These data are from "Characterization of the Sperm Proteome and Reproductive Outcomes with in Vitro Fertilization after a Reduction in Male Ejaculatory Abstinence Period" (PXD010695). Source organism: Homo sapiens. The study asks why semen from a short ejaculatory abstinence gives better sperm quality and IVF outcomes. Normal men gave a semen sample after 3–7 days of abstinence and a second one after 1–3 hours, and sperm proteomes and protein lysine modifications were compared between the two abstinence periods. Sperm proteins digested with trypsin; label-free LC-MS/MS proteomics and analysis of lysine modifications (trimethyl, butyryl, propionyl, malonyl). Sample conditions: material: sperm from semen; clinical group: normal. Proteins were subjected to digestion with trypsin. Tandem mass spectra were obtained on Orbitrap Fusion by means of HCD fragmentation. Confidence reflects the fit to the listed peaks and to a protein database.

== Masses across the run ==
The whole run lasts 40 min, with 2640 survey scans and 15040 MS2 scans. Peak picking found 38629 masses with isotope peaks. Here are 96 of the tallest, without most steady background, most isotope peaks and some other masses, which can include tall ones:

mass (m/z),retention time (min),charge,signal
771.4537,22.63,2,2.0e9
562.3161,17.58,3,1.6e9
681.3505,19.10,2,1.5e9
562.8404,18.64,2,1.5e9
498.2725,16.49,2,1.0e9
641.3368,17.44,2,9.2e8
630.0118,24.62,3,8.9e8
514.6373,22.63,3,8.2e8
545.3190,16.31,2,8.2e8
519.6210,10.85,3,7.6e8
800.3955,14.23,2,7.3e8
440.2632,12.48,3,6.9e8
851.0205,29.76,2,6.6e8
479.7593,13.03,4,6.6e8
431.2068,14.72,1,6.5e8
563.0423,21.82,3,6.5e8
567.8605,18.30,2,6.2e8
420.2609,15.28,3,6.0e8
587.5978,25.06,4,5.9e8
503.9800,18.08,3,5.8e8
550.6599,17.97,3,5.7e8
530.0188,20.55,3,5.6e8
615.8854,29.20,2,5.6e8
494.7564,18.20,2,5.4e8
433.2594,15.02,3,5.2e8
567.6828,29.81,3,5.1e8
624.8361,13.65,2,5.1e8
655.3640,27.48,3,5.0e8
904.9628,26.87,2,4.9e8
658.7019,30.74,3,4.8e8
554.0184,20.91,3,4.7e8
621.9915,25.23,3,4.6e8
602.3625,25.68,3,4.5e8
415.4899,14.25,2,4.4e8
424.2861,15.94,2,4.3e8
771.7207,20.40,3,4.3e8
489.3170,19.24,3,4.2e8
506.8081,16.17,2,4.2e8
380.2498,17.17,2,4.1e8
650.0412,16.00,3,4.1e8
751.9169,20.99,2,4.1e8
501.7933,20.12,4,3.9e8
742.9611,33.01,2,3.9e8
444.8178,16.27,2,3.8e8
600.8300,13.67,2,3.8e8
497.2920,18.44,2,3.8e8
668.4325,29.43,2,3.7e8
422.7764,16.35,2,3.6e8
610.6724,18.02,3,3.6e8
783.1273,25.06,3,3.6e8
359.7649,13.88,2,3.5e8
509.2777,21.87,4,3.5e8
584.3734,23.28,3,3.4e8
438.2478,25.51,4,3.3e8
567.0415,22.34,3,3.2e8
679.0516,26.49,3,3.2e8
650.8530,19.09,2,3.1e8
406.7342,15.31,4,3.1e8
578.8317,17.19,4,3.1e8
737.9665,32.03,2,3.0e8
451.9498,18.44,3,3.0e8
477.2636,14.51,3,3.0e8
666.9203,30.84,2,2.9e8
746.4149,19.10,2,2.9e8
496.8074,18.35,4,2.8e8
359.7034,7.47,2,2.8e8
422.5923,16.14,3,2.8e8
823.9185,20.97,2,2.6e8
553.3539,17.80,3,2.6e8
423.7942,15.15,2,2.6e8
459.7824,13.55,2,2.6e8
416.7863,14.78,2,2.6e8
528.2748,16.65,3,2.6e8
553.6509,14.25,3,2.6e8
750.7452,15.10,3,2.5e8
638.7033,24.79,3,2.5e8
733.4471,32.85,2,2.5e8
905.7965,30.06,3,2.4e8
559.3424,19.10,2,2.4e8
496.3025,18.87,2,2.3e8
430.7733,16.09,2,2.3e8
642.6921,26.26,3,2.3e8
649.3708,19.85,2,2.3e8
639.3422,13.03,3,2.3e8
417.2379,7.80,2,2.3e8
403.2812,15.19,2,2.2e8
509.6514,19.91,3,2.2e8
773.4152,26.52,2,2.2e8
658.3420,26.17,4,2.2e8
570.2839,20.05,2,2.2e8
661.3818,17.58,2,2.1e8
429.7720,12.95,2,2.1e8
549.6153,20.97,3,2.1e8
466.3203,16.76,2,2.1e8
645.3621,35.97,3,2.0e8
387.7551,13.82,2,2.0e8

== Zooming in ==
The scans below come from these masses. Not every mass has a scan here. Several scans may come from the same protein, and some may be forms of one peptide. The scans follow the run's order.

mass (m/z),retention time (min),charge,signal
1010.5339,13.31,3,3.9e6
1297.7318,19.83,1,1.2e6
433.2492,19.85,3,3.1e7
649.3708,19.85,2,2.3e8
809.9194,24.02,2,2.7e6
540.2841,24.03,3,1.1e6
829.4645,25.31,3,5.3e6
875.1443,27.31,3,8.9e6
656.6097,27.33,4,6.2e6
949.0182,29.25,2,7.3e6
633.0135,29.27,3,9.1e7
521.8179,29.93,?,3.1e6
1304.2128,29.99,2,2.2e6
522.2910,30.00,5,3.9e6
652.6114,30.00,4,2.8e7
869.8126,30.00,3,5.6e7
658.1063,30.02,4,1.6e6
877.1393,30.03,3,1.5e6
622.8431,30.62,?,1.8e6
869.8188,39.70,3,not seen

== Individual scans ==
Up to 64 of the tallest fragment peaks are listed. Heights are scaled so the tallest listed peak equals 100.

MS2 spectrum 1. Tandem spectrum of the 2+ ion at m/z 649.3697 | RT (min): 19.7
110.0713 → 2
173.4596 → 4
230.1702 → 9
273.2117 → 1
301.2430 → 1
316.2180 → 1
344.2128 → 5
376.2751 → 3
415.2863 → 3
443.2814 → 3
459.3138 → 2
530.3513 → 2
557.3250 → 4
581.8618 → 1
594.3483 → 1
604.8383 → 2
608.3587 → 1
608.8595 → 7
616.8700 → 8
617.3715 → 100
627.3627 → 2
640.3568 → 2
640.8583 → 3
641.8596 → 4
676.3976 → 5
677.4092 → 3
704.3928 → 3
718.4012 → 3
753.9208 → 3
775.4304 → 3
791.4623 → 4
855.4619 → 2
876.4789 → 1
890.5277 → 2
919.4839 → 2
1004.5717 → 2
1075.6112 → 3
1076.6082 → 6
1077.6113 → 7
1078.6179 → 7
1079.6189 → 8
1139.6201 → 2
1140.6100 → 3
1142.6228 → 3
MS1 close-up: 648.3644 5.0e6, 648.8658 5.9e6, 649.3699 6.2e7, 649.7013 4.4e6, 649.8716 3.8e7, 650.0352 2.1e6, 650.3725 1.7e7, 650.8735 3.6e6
Rank 1: (tmt)-NVNFAM(ox)K(tmt)
Reliability: 90%
Protein: A-kinase anchor protein 3 (AKAP3, O75969)
Assignments:
  230.17 whole tag
  316.22 a1
  344.21 b1
  376.28 y1
  415.29 a2
  443.28 b2
  459.31 y2-CH4SO
  530.35 y3-CH4SO
  557.33 b3
  594.35 y3
  617.37 precursor-CH4SO 2+
  640.86 precursor-NH3 2+
  676.40 a4
  704.39 b4
  775.43 b5
  791.46 y5-CH4SO
  855.46 y5
  890.53 y6-CH4SO

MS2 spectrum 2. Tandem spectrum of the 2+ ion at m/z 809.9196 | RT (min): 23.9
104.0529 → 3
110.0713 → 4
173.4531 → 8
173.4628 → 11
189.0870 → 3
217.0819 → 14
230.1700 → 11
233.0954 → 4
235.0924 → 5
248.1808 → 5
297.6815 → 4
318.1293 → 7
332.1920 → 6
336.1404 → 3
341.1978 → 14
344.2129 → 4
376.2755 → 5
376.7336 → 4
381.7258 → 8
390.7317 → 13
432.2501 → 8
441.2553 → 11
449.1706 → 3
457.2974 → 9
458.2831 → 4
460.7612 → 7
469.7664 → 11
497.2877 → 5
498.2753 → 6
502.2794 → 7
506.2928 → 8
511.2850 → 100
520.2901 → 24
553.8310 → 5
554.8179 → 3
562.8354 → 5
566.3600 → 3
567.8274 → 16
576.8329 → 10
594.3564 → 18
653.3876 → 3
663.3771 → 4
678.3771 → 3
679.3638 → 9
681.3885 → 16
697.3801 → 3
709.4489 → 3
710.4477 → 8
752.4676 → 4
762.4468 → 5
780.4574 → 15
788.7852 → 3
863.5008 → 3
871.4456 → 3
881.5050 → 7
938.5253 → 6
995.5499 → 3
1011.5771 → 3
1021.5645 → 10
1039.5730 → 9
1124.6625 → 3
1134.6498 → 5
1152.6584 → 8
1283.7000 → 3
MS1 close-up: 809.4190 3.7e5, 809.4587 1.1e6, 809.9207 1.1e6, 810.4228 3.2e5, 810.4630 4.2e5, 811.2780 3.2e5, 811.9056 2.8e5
Rank 1: (tmt)-NLHSVTGTLMTDT
Reliability: 99%
Protein: A-kinase anchor protein 3 (AKAP3, O75969)
Assignments:
  104.05 imm M
  110.07 imm H
  217.08 y2-H2O
  230.17 whole tag
  233.10 int MT
  235.09 y2
  318.13 y3-H2O
  336.14 y3
  344.21 b1
  432.25 b6-H2O 2+
  441.26 b6 2+
  449.17 y4-H2O
  457.30 b2
  460.76 b7-H2O 2+
  469.77 b7 2+
  511.29 b8-H2O 2+
  520.29 b8 2+
  566.36 a3
  567.83 b9-H2O 2+
  576.83 b9 2+
  594.36 b3
  663.38 b4-H2O
  681.39 b4
  762.45 b5-H2O
  780.46 b5
  863.50 b6-H2O
  881.51 b6
  938.53 b7
  1011.58 a8
  1021.56 b8-H2O
  1039.57 b8
  1124.66 a9
  1134.65 b9-H2O
  1152.66 b9
  1283.70 b10

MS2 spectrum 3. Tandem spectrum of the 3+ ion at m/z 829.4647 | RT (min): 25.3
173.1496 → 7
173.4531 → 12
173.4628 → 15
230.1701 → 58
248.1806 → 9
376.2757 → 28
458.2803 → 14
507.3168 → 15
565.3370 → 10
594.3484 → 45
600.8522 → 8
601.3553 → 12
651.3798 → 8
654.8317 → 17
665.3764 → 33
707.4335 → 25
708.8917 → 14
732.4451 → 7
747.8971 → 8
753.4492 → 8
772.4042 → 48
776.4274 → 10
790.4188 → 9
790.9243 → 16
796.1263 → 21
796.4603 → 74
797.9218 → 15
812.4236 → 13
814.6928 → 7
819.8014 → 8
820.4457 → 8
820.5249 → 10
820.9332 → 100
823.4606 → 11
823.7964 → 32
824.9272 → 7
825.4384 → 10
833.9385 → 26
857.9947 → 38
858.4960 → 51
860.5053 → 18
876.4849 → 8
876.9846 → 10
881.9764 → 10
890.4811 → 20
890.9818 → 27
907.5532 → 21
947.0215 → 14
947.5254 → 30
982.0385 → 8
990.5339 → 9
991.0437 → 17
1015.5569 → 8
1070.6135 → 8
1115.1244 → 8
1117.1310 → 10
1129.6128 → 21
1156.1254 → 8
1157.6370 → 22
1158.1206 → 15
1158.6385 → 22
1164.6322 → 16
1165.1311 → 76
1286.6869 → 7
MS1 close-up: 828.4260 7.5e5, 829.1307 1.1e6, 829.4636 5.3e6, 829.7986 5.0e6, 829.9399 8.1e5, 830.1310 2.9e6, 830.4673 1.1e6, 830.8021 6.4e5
Rank 1: (tmt)-K(succ)AQDK(tmt)AESYSLISMK(tmt)
Reliability: 90%
Protein: A-kinase anchor protein 3 (AKAP3, O75969)
Assignments:
  230.17 whole tag
  376.28 y1
  458.28 b1
  507.32 y2
  565.34 b5 2+
  594.35 y3
  600.85 b6 2+
  601.36 int QDK(tmt)
  665.38 b7 2+
  707.43 y4
  708.89 b8 2+
  772.40 b4
  790.42 b9 2+
  790.92 b9 2+ isotope
  823.46 precursor-H2O 3+
  823.80 precursor-NH3 3+
  824.93 b10-H2O 2+
  833.94 b10 2+
  857.99 y11 2+
  858.50 y11 2+ isotope
  890.48 b11 2+
  890.98 b11 2+ isotope
  907.55 y6
  947.02 b12 2+
  947.53 b12 2+ isotope
  990.53 b13 2+
  991.04 b13 2+ isotope
  1070.61 y7
  1157.64 y8
  1158.64 y8 isotope
  1286.69 y9

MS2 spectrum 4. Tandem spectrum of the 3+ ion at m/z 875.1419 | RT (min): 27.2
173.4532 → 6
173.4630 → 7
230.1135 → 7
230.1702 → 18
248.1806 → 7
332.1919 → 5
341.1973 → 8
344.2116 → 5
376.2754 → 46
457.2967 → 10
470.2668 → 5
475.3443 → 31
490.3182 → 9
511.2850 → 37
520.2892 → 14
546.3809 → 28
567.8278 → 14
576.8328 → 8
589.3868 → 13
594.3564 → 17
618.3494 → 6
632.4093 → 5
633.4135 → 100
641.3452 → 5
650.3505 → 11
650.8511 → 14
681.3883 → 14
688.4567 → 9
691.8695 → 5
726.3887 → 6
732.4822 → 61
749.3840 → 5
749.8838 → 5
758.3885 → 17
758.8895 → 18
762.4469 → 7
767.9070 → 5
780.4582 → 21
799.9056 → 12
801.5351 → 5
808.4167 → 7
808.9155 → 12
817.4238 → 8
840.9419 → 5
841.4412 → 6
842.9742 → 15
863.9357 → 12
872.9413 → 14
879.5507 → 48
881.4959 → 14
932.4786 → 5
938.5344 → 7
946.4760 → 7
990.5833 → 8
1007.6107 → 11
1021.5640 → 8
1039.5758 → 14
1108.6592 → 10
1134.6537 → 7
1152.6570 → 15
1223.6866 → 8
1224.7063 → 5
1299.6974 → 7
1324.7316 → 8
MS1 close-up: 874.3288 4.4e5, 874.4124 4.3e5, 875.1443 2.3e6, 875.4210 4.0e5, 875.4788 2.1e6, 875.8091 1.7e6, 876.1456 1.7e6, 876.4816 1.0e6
Relative to scan 2, this peptide measures about 1004.58 Da heavier. Recurring here: scan 2's b3, b4, b5, b7, b8, b8 2+, b9 and b9 2+.
Rank 1: (tmt)-NLHSVTGTLM(ox)TDTQFVSAVK(tmt)
Reliability: 99%
Protein: A-kinase anchor protein 3 (AKAP3, O75969)
Assignments:
  230.11 int TQ
  230.17 whole tag
  332.19 b4-H2O 2+
  341.20 b4 2+
  344.21 b1
  376.28 y1
  457.30 b2
  475.34 y2
  511.29 b8-H2O 2+
  520.29 b8 2+
  546.38 y3
  567.83 b9-H2O 2+
  576.83 b9 2+
  594.36 b3
  633.41 y4
  641.35 b10-H2O 2+
  650.35 b10 2+
  650.85 b10 2+ isotope
  681.39 b4
  691.87 b11-H2O 2+
  732.48 y5
  749.38 b12-H2O 2+
  749.88 b12-H2O 2+ isotope
  758.39 b12 2+
  758.89 b12 2+ isotope
  762.45 b5-H2O
  780.46 b5
  799.91 b13-H2O 2+
  808.92 b13 2+
  863.94 b14-H2O 2+
  872.94 b14 2+
  879.55 y6
  938.53 b7
  946.48 b15 2+
  990.58 y7-NH3
  1007.61 y7
  1021.56 b8-H2O
  1039.58 b8
  1108.66 y8
  1134.65 b9-H2O
  1152.66 b9
  1223.69 y9
  1299.70 b10
  1324.73 y10

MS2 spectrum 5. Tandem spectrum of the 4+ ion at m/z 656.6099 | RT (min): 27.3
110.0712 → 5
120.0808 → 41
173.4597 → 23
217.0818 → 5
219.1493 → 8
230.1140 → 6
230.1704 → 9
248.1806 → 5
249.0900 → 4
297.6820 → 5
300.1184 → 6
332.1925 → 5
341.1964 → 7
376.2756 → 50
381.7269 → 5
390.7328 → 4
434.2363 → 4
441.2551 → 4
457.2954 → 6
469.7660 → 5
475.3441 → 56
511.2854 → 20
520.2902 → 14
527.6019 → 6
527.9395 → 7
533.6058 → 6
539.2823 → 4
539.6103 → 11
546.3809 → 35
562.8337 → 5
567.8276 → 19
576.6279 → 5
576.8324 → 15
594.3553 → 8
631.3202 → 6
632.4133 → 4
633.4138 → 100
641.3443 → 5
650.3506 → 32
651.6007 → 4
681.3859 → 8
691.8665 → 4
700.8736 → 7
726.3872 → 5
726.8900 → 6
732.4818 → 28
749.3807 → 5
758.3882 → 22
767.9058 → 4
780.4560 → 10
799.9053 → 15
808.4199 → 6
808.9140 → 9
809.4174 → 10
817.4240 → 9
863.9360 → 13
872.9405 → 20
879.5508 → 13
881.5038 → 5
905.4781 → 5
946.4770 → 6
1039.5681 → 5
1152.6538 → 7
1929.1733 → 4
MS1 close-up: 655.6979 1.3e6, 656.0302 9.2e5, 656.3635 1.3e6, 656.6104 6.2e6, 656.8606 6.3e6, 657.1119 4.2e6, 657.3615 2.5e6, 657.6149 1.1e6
The same neutral mass as scan 4, at another charge and at about the same time. The peaks in common include that scan's b14 2+, b15 2+, y1, y2, y3, y4, y5 and y6.
Rank 1: (tmt)-NLHSVTGTLM(ox)TDTQFVSAVK(tmt)
Reliability: 99%
Protein: A-kinase anchor protein 3 (AKAP3, O75969)
Assignments:
  110.07 imm H
  120.08 imm F
  217.08 int TD
  230.11 int TQ
  230.17 whole tag
  249.09 int M(ox)T
  297.68 b3 2+
  332.19 b4-H2O 2+
  341.20 b4 2+
  376.28 y1
  381.73 b5-H2O 2+
  390.73 b5 2+
  441.26 b6 2+
  457.30 b2
  469.77 b7 2+
  475.34 y2
  511.29 b8-H2O 2+
  520.29 b8 2+
  546.38 y3
  567.83 b9-H2O 2+
  576.83 b9 2+
  594.36 b3
  633.41 y4
  641.34 b10-H2O 2+
  650.35 b10 2+
  681.39 b4
  691.87 b11-H2O 2+
  700.87 b11 2+
  732.48 y5
  749.38 b12-H2O 2+
  758.39 b12 2+
  780.46 b5
  799.91 b13-H2O 2+
  808.91 b13 2+
  809.42 b13 2+ isotope
  863.94 b14-H2O 2+
  872.94 b14 2+
  879.55 y6
  881.50 b6
  946.48 b15 2+
  1039.57 b8
  1152.65 b9

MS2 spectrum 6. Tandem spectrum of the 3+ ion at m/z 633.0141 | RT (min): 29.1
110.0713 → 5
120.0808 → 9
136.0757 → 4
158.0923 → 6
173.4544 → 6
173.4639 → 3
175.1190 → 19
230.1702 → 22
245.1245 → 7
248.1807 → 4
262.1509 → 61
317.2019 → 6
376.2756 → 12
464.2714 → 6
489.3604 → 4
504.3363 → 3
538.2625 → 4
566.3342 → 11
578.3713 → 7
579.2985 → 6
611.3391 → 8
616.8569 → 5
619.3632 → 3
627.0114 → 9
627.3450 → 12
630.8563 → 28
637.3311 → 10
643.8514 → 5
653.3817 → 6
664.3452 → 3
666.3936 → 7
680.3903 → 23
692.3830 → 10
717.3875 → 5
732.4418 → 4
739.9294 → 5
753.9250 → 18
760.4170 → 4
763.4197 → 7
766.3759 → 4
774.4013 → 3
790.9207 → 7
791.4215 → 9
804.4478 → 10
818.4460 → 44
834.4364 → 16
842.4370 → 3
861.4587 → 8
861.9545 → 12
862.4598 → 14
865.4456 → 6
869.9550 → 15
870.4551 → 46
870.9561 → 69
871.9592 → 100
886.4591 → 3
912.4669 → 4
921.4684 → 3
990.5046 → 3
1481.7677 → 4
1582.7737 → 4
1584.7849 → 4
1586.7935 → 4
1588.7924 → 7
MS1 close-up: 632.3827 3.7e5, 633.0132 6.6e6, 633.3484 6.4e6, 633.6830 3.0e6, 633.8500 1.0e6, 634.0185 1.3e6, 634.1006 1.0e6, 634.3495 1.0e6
Rank 1: (tmt)-SFFYK(tmt)EVFESR
Reliability: 99%
Protein: A-kinase anchor protein 3 (AKAP3, O75969)
Assignments:
  120.08 imm F
  136.08 imm Y
  158.09 y1-NH3
  175.12 y1
  230.17 whole tag
  245.12 y2-NH3
  262.15 y2
  317.20 b1
  464.27 b2
  538.26 y4
  566.33 b5 2+
  611.34 b3
  627.01 precursor-H2O 3+
  627.35 precursor-NH3 3+
  630.86 b6 2+
  637.33 y5
  643.85 y8 2+
  680.39 b7 2+
  717.39 y9 2+
  753.93 b8 2+
  766.38 y6
  774.40 b4
  790.92 y10 2+
  791.42 y10 2+ isotope
  818.45 b9 2+
  861.95 b10 2+
  862.46 b10 2+ isotope

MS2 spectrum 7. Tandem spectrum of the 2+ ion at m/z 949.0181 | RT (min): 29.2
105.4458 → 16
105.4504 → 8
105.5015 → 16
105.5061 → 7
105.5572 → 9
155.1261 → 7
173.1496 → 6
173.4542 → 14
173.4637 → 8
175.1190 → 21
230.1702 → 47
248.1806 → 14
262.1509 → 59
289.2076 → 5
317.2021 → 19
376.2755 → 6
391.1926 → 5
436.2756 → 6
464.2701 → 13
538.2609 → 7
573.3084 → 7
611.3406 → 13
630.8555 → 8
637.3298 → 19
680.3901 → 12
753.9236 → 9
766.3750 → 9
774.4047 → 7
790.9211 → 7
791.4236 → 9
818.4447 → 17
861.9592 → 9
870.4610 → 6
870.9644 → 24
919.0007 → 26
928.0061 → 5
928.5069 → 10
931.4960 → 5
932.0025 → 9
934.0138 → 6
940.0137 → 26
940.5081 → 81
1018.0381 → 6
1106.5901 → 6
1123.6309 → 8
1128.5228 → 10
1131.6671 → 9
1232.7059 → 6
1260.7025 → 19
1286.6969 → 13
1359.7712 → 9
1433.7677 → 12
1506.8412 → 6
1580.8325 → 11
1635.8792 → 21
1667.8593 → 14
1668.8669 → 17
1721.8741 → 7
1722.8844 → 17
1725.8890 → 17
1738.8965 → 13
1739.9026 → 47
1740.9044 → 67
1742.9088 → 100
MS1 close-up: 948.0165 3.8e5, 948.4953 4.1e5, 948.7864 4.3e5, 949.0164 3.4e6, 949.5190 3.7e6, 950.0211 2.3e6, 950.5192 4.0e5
Same neutral mass as scan 6, at another charge and at about the same time. Recurring here: scan 6's b9 2+, b10 2+, y1, y2, y4, y5, y6 and y10 2+.
Rank 1: (tmt)-SFFYK(tmt)EVFESR
Reliability: 99%
Protein: A-kinase anchor protein 3 (AKAP3, O75969)
Assignments:
  175.12 y1
  230.17 whole tag
  262.15 y2
  289.21 a1
  317.20 b1
  391.19 y3
  436.28 a2
  464.27 b2
  538.26 y4
  611.34 b3
  630.86 b6 2+
  637.33 y5
  680.39 b7 2+
  753.92 b8 2+
  766.38 y6
  774.40 b4
  790.92 y10 2+
  791.42 y10 2+ isotope
  818.44 b9 2+
  861.96 b10 2+
  940.01 precursor-H2O 2+
  940.51 precursor-NH3 2+
  1123.63 y7
  1131.67 b5
  1232.71 a6
  1260.70 b6
  1286.70 y8
  1359.77 b7
  1433.77 y9
  1506.84 b8
  1580.83 y10
  1635.88 b9

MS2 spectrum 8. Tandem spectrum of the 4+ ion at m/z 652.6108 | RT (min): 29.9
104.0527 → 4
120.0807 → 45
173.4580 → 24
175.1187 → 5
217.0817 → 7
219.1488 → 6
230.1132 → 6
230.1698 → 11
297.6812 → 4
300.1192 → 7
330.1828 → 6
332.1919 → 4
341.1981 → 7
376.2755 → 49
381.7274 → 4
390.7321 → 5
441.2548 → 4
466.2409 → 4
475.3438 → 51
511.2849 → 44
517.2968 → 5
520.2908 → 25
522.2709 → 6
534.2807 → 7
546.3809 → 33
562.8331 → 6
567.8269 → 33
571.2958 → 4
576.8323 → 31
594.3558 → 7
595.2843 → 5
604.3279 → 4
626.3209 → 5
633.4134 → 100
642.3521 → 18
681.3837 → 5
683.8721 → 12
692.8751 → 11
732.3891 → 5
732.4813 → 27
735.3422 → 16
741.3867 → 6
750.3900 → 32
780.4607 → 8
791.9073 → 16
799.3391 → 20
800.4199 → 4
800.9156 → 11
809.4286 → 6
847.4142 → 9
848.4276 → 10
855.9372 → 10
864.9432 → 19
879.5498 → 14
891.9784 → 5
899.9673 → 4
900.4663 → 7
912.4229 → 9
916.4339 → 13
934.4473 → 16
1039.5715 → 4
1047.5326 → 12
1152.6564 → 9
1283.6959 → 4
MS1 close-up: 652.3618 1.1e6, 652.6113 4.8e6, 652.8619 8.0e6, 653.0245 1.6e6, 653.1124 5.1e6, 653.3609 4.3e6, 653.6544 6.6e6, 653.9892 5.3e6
Relative to scan 4, this peptide measures about 15.99 Da lighter. The peaks in common include that scan's b9, b9 2+, y1, y2, y3, y4, y5 and y6. Shifted by that mass, divided by the ion's charge: scan 4's b10 to 1283.70, b10 2+ to 642.35, b12 2+ to 750.39, b13 2+ to 800.92, b14 2+ to 864.94.
Rank 1: (tmt)-NLHSVTGTLMTDTQFVSAVK(tmt)
Reliability: 99%
Protein: A-kinase anchor protein 3 (AKAP3, O75969)
Assignments:
  104.05 imm M
  120.08 imm F
  217.08 int TD
  230.11 int TQ
  230.17 whole tag
  297.68 b3 2+
  332.19 b4-H2O 2+
  341.20 b4 2+
  376.28 y1
  381.73 b5-H2O 2+
  390.73 b5 2+
  441.25 b6 2+
  475.34 y2
  511.28 b8-H2O 2+
  520.29 b8 2+
  546.38 y3
  567.83 b9-H2O 2+
  576.83 b9 2+
  594.36 b3
  633.41 y4
  642.35 b10 2+
  681.38 b4
  683.87 b11-H2O 2+
  692.88 b11 2+
  732.48 y5
  741.39 b12-H2O 2+
  750.39 b12 2+
  780.46 b5
  791.91 b13-H2O 2+
  800.92 b13 2+
  855.94 b14-H2O 2+
  864.94 b14 2+
  879.55 y6
  1039.57 b8
  1152.66 b9
  1283.70 b10

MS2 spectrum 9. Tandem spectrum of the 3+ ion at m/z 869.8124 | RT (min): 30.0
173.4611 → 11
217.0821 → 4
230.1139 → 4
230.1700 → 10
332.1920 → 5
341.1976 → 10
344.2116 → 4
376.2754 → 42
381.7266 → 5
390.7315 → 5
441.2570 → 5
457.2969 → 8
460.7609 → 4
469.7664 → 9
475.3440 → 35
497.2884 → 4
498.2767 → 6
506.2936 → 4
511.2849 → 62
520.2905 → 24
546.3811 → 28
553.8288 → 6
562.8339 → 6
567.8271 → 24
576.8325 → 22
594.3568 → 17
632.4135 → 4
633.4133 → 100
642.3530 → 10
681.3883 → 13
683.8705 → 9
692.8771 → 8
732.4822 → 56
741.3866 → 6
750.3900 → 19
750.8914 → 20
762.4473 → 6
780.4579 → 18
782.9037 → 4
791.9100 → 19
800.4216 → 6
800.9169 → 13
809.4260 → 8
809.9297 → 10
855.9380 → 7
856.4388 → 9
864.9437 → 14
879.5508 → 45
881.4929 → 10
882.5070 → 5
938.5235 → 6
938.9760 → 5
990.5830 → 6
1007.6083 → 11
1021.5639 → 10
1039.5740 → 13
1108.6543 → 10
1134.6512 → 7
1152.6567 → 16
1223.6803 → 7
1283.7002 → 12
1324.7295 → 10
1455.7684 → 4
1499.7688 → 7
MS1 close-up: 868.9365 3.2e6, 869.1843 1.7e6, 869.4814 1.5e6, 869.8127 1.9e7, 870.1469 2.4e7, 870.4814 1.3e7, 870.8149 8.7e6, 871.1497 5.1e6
The same neutral mass as scan 8, at another charge and at about the same time. Recurring here: that scan's b13 2+, b14 2+, y1, y2, y3, y4, y5 and y6.
Rank 1: (tmt)-NLHSVTGTLMTDTQFVSAVK(tmt)
Reliability: 99%
Protein: A-kinase anchor protein 3 (AKAP3, O75969)
Assignments:
  217.08 int TD
  230.11 int TQ
  230.17 whole tag
  332.19 b4-H2O 2+
  341.20 b4 2+
  344.21 b1
  376.28 y1
  381.73 b5-H2O 2+
  390.73 b5 2+
  441.26 b6 2+
  457.30 b2
  460.76 b7-H2O 2+
  469.77 b7 2+
  475.34 y2
  511.28 b8-H2O 2+
  520.29 b8 2+
  546.38 y3
  567.83 b9-H2O 2+
  576.83 b9 2+
  594.36 b3
  633.41 y4
  642.35 b10 2+
  681.39 b4
  683.87 b11-H2O 2+
  692.88 b11 2+
  732.48 y5
  741.39 b12-H2O 2+
  750.39 b12 2+
  750.89 b12 2+ isotope
  762.45 b5-H2O
  780.46 b5
  791.91 b13-H2O 2+
  800.92 b13 2+
  855.94 b14-H2O 2+
  856.44 b14-H2O 2+ isotope
  864.94 b14 2+
  879.55 y6
  938.52 b7
  990.58 y7-NH3
  1007.61 y7
  1021.56 b8-H2O
  1039.57 b8
  1108.65 y8
  1134.65 b9-H2O
  1152.66 b9
  1223.68 y9
  1283.70 b10
  1324.73 y10
  1455.77 y11
  1499.77 b12

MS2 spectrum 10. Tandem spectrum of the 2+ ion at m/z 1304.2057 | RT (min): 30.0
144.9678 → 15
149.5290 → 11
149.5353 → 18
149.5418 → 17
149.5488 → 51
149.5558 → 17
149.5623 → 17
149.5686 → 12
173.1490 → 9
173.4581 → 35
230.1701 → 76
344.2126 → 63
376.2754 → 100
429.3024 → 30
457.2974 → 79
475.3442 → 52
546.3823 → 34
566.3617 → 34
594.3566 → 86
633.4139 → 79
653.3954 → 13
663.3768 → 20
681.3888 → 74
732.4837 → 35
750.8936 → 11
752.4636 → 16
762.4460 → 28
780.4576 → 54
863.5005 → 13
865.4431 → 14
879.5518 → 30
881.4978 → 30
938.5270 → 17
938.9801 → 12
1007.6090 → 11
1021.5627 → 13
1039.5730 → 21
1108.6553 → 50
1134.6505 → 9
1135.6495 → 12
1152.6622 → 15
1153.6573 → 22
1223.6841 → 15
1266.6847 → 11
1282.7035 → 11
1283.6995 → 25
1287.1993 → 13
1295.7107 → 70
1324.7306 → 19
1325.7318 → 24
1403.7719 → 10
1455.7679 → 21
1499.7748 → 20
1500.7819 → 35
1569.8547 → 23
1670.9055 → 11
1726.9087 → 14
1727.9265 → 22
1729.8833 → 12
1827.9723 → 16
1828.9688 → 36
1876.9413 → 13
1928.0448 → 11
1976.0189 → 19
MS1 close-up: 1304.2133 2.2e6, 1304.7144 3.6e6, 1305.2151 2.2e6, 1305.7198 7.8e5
Same neutral mass as scan 8, at another charge and at about the same time. The peaks in common include that scan's b9, b10, y1, y2, y3, y4, y5 and y6.
Rank 1: (tmt)-NLHSVTGTLMTDTQFVSAVK(tmt)
Reliability: 90%
Protein: A-kinase anchor protein 3 (AKAP3, O75969)
Assignments:
  230.17 whole tag
  344.21 b1
  376.28 y1
  429.30 a2
  457.30 b2
  475.34 y2
  546.38 y3
  566.36 a3
  594.36 b3
  633.41 y4
  653.40 a4
  663.38 b4-H2O
  681.39 b4
  732.48 y5
  752.46 a5
  762.45 b5-H2O
  780.46 b5
  863.50 b6-H2O
  879.55 y6
  881.50 b6
  938.53 b7
  1007.61 y7
  1021.56 b8-H2O
  1039.57 b8
  1108.66 y8
  1134.65 b9-H2O
  1135.65 b9-H2O isotope
  1152.66 b9
  1223.68 y9
  1283.70 b10
  1295.71 precursor-NH3 2+
  1324.73 y10
  1325.73 y10 isotope
  1455.77 y11
  1499.77 b12
  1500.78 b12 isotope
  1827.97 y15

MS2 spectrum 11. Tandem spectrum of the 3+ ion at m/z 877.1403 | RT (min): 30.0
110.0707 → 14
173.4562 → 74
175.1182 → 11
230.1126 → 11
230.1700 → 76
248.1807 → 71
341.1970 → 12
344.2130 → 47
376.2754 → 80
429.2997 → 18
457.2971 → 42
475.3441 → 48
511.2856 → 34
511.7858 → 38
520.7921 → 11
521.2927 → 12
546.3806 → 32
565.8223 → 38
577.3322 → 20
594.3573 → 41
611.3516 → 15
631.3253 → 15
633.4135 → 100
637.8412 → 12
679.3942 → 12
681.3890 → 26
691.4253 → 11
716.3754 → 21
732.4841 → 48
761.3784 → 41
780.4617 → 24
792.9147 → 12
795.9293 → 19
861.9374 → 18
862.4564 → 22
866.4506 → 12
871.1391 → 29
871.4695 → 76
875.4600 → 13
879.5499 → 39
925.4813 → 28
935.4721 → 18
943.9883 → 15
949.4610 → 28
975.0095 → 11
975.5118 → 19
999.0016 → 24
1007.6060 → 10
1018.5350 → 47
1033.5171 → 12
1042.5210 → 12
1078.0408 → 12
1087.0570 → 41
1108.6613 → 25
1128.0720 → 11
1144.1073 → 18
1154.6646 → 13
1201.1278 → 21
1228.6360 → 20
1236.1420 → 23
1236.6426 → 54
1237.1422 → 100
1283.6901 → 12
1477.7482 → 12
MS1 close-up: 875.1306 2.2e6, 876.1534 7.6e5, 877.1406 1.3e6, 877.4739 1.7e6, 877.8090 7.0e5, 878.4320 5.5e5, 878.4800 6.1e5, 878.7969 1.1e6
Against scan 9, this peptide measures about 21.98 Da heavier. Recurring here: scan 9's y1, y2, y3, y4, y5, y6, y7 and y8. Moved by the same mass, divided by the ion's charge: that scan's b12 2+ to 761.38, y11 to 1477.75.
Rank 1: (tmt)-NLHSVTGTLMTDTQFVSAVK(tmt) plus a sodium ion in place of a proton (+21.982 Da), site not determined
Reliability: 90%
Protein: A-kinase anchor protein 3 (AKAP3, O75969)
Assignments:
  110.07 imm H
  230.11 int TQ
  230.17 whole tag
  341.20 b4 2+
  344.21 b1
  376.28 y1
  429.30 a2
  457.30 b2
  475.34 y2
  511.29 b8-H2O 2+
  511.79 b8-NH3 2+
  546.38 y3
  577.33 b3-NH3
  594.36 b3
  633.41 y4
  681.39 b4
  732.48 y5
  761.38 b12 2+
  780.46 b5
  795.93 y12 2+
  866.45 y14-NH3 2+
  871.14 precursor-H2O 3+
  871.47 precursor-NH3 3+
  879.55 y6
  925.48 y15 2+
  949.46 b15 2+
  975.01 y16 2+
  975.51 y16 2+ isotope
  999.00 b16 2+
  1007.61 y7
  1018.54 y17 2+
  1033.52 b17-H2O 2+
  1042.52 b17 2+
  1078.04 b18 2+
  1087.06 y18 2+
  1108.66 y8
  1228.64 y9-NH3
  1283.69 b10
  1477.75 y11

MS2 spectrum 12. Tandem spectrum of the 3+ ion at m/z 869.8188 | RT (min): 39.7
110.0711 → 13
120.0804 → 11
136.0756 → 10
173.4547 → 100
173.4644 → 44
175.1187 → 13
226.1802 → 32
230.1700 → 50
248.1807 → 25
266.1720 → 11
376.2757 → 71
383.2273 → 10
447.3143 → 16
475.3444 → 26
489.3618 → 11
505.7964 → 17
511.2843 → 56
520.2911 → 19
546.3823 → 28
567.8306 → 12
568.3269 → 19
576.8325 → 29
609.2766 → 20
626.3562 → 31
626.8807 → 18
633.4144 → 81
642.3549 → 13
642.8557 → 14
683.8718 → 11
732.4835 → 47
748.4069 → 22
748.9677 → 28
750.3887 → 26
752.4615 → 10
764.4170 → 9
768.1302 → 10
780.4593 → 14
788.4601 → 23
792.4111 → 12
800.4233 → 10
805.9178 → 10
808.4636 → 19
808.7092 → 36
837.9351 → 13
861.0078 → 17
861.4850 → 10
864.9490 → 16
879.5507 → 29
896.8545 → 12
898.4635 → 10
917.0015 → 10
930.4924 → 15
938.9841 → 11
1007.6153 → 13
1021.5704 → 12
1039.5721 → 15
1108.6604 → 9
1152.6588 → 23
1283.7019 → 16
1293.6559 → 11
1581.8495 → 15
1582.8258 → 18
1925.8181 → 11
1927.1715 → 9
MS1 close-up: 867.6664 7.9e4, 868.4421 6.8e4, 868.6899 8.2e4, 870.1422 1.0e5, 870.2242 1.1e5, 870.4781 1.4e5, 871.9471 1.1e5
Same precursor as scan 9, but 10 min later. The peaks in common include that scan's y1, y2, y3, y4, y5, y6, y7 and y8.
Rank 1: (tmt)-NLHSVTGTLMTDTQFVSAVK(tmt)
Reliability: 90%
Protein: A-kinase anchor protein 3 (AKAP3, O75969)
Assignments:
  110.07 imm H
  120.08 imm F
  230.17 whole tag
  376.28 y1
  475.34 y2
  511.28 b8-H2O 2+
  520.29 b8 2+
  546.38 y3
  567.83 b9-H2O 2+
  576.83 b9 2+
  633.41 y4
  642.35 b10 2+
  642.86 b10 2+ isotope
  683.87 b11-H2O 2+
  732.48 y5
  750.39 b12 2+
  752.46 a5
  780.46 b5
  864.95 b14 2+
  879.55 y6
  1007.62 y7
  1021.57 b8-H2O
  1039.57 b8
  1108.66 y8
  1152.66 b9
  1283.70 b10
  1582.83 b13-H2O

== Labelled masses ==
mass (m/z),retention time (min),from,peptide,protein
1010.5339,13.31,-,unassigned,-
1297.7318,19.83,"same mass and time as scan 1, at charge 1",(tmt)-NVNFAM(ox)K(tmt),AKAP3
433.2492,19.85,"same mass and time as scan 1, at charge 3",(tmt)-NVNFAM(ox)K(tmt),AKAP3
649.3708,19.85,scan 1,(tmt)-NVNFAM(ox)K(tmt),AKAP3
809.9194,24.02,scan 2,(tmt)-NLHSVTGTLMTDT,AKAP3
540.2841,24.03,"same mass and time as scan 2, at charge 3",(tmt)-NLHSVTGTLMTDT,AKAP3
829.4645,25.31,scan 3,(tmt)-K(succ)AQDK(tmt)AESYSLISMK(tmt),AKAP3
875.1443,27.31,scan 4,(tmt)-NLHSVTGTLM(ox)TDTQFVSAVK(tmt),AKAP3
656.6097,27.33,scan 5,(tmt)-NLHSVTGTLM(ox)TDTQFVSAVK(tmt),AKAP3
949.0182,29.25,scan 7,(tmt)-SFFYK(tmt)EVFESR,AKAP3
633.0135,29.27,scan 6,(tmt)-SFFYK(tmt)EVFESR,AKAP3
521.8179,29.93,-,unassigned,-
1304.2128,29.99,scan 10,(tmt)-NLHSVTGTLMTDTQFVSAVK(tmt),AKAP3
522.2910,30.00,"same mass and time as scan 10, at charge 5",(tmt)-NLHSVTGTLMTDTQFVSAVK(tmt),AKAP3
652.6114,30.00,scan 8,(tmt)-NLHSVTGTLMTDTQFVSAVK(tmt),AKAP3
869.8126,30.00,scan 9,(tmt)-NLHSVTGTLMTDTQFVSAVK(tmt),AKAP3
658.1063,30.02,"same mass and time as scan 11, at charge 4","(tmt)-NLHSVTGTLMTDTQFVSAVK(tmt) and a sodium ion in place of a proton (+21.982 Da), position not fixed by the fragments",AKAP3
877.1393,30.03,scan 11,"(tmt)-NLHSVTGTLMTDTQFVSAVK(tmt) plus a sodium ion in place of a proton (+21.982 Da), site not determined",AKAP3
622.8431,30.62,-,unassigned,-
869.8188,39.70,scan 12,(tmt)-NLHSVTGTLMTDTQFVSAVK(tmt),AKAP3

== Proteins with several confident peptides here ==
- Scans 1, 2, 3, 4, 5, 6, 7, 8, 9, 10, 11 and 12: 5 peptides of A-kinase anchor protein 3 (AKAP3, O75969). These scans cover residues 239-249, 340-359, 396-410 and 419-425 of its 853 residues.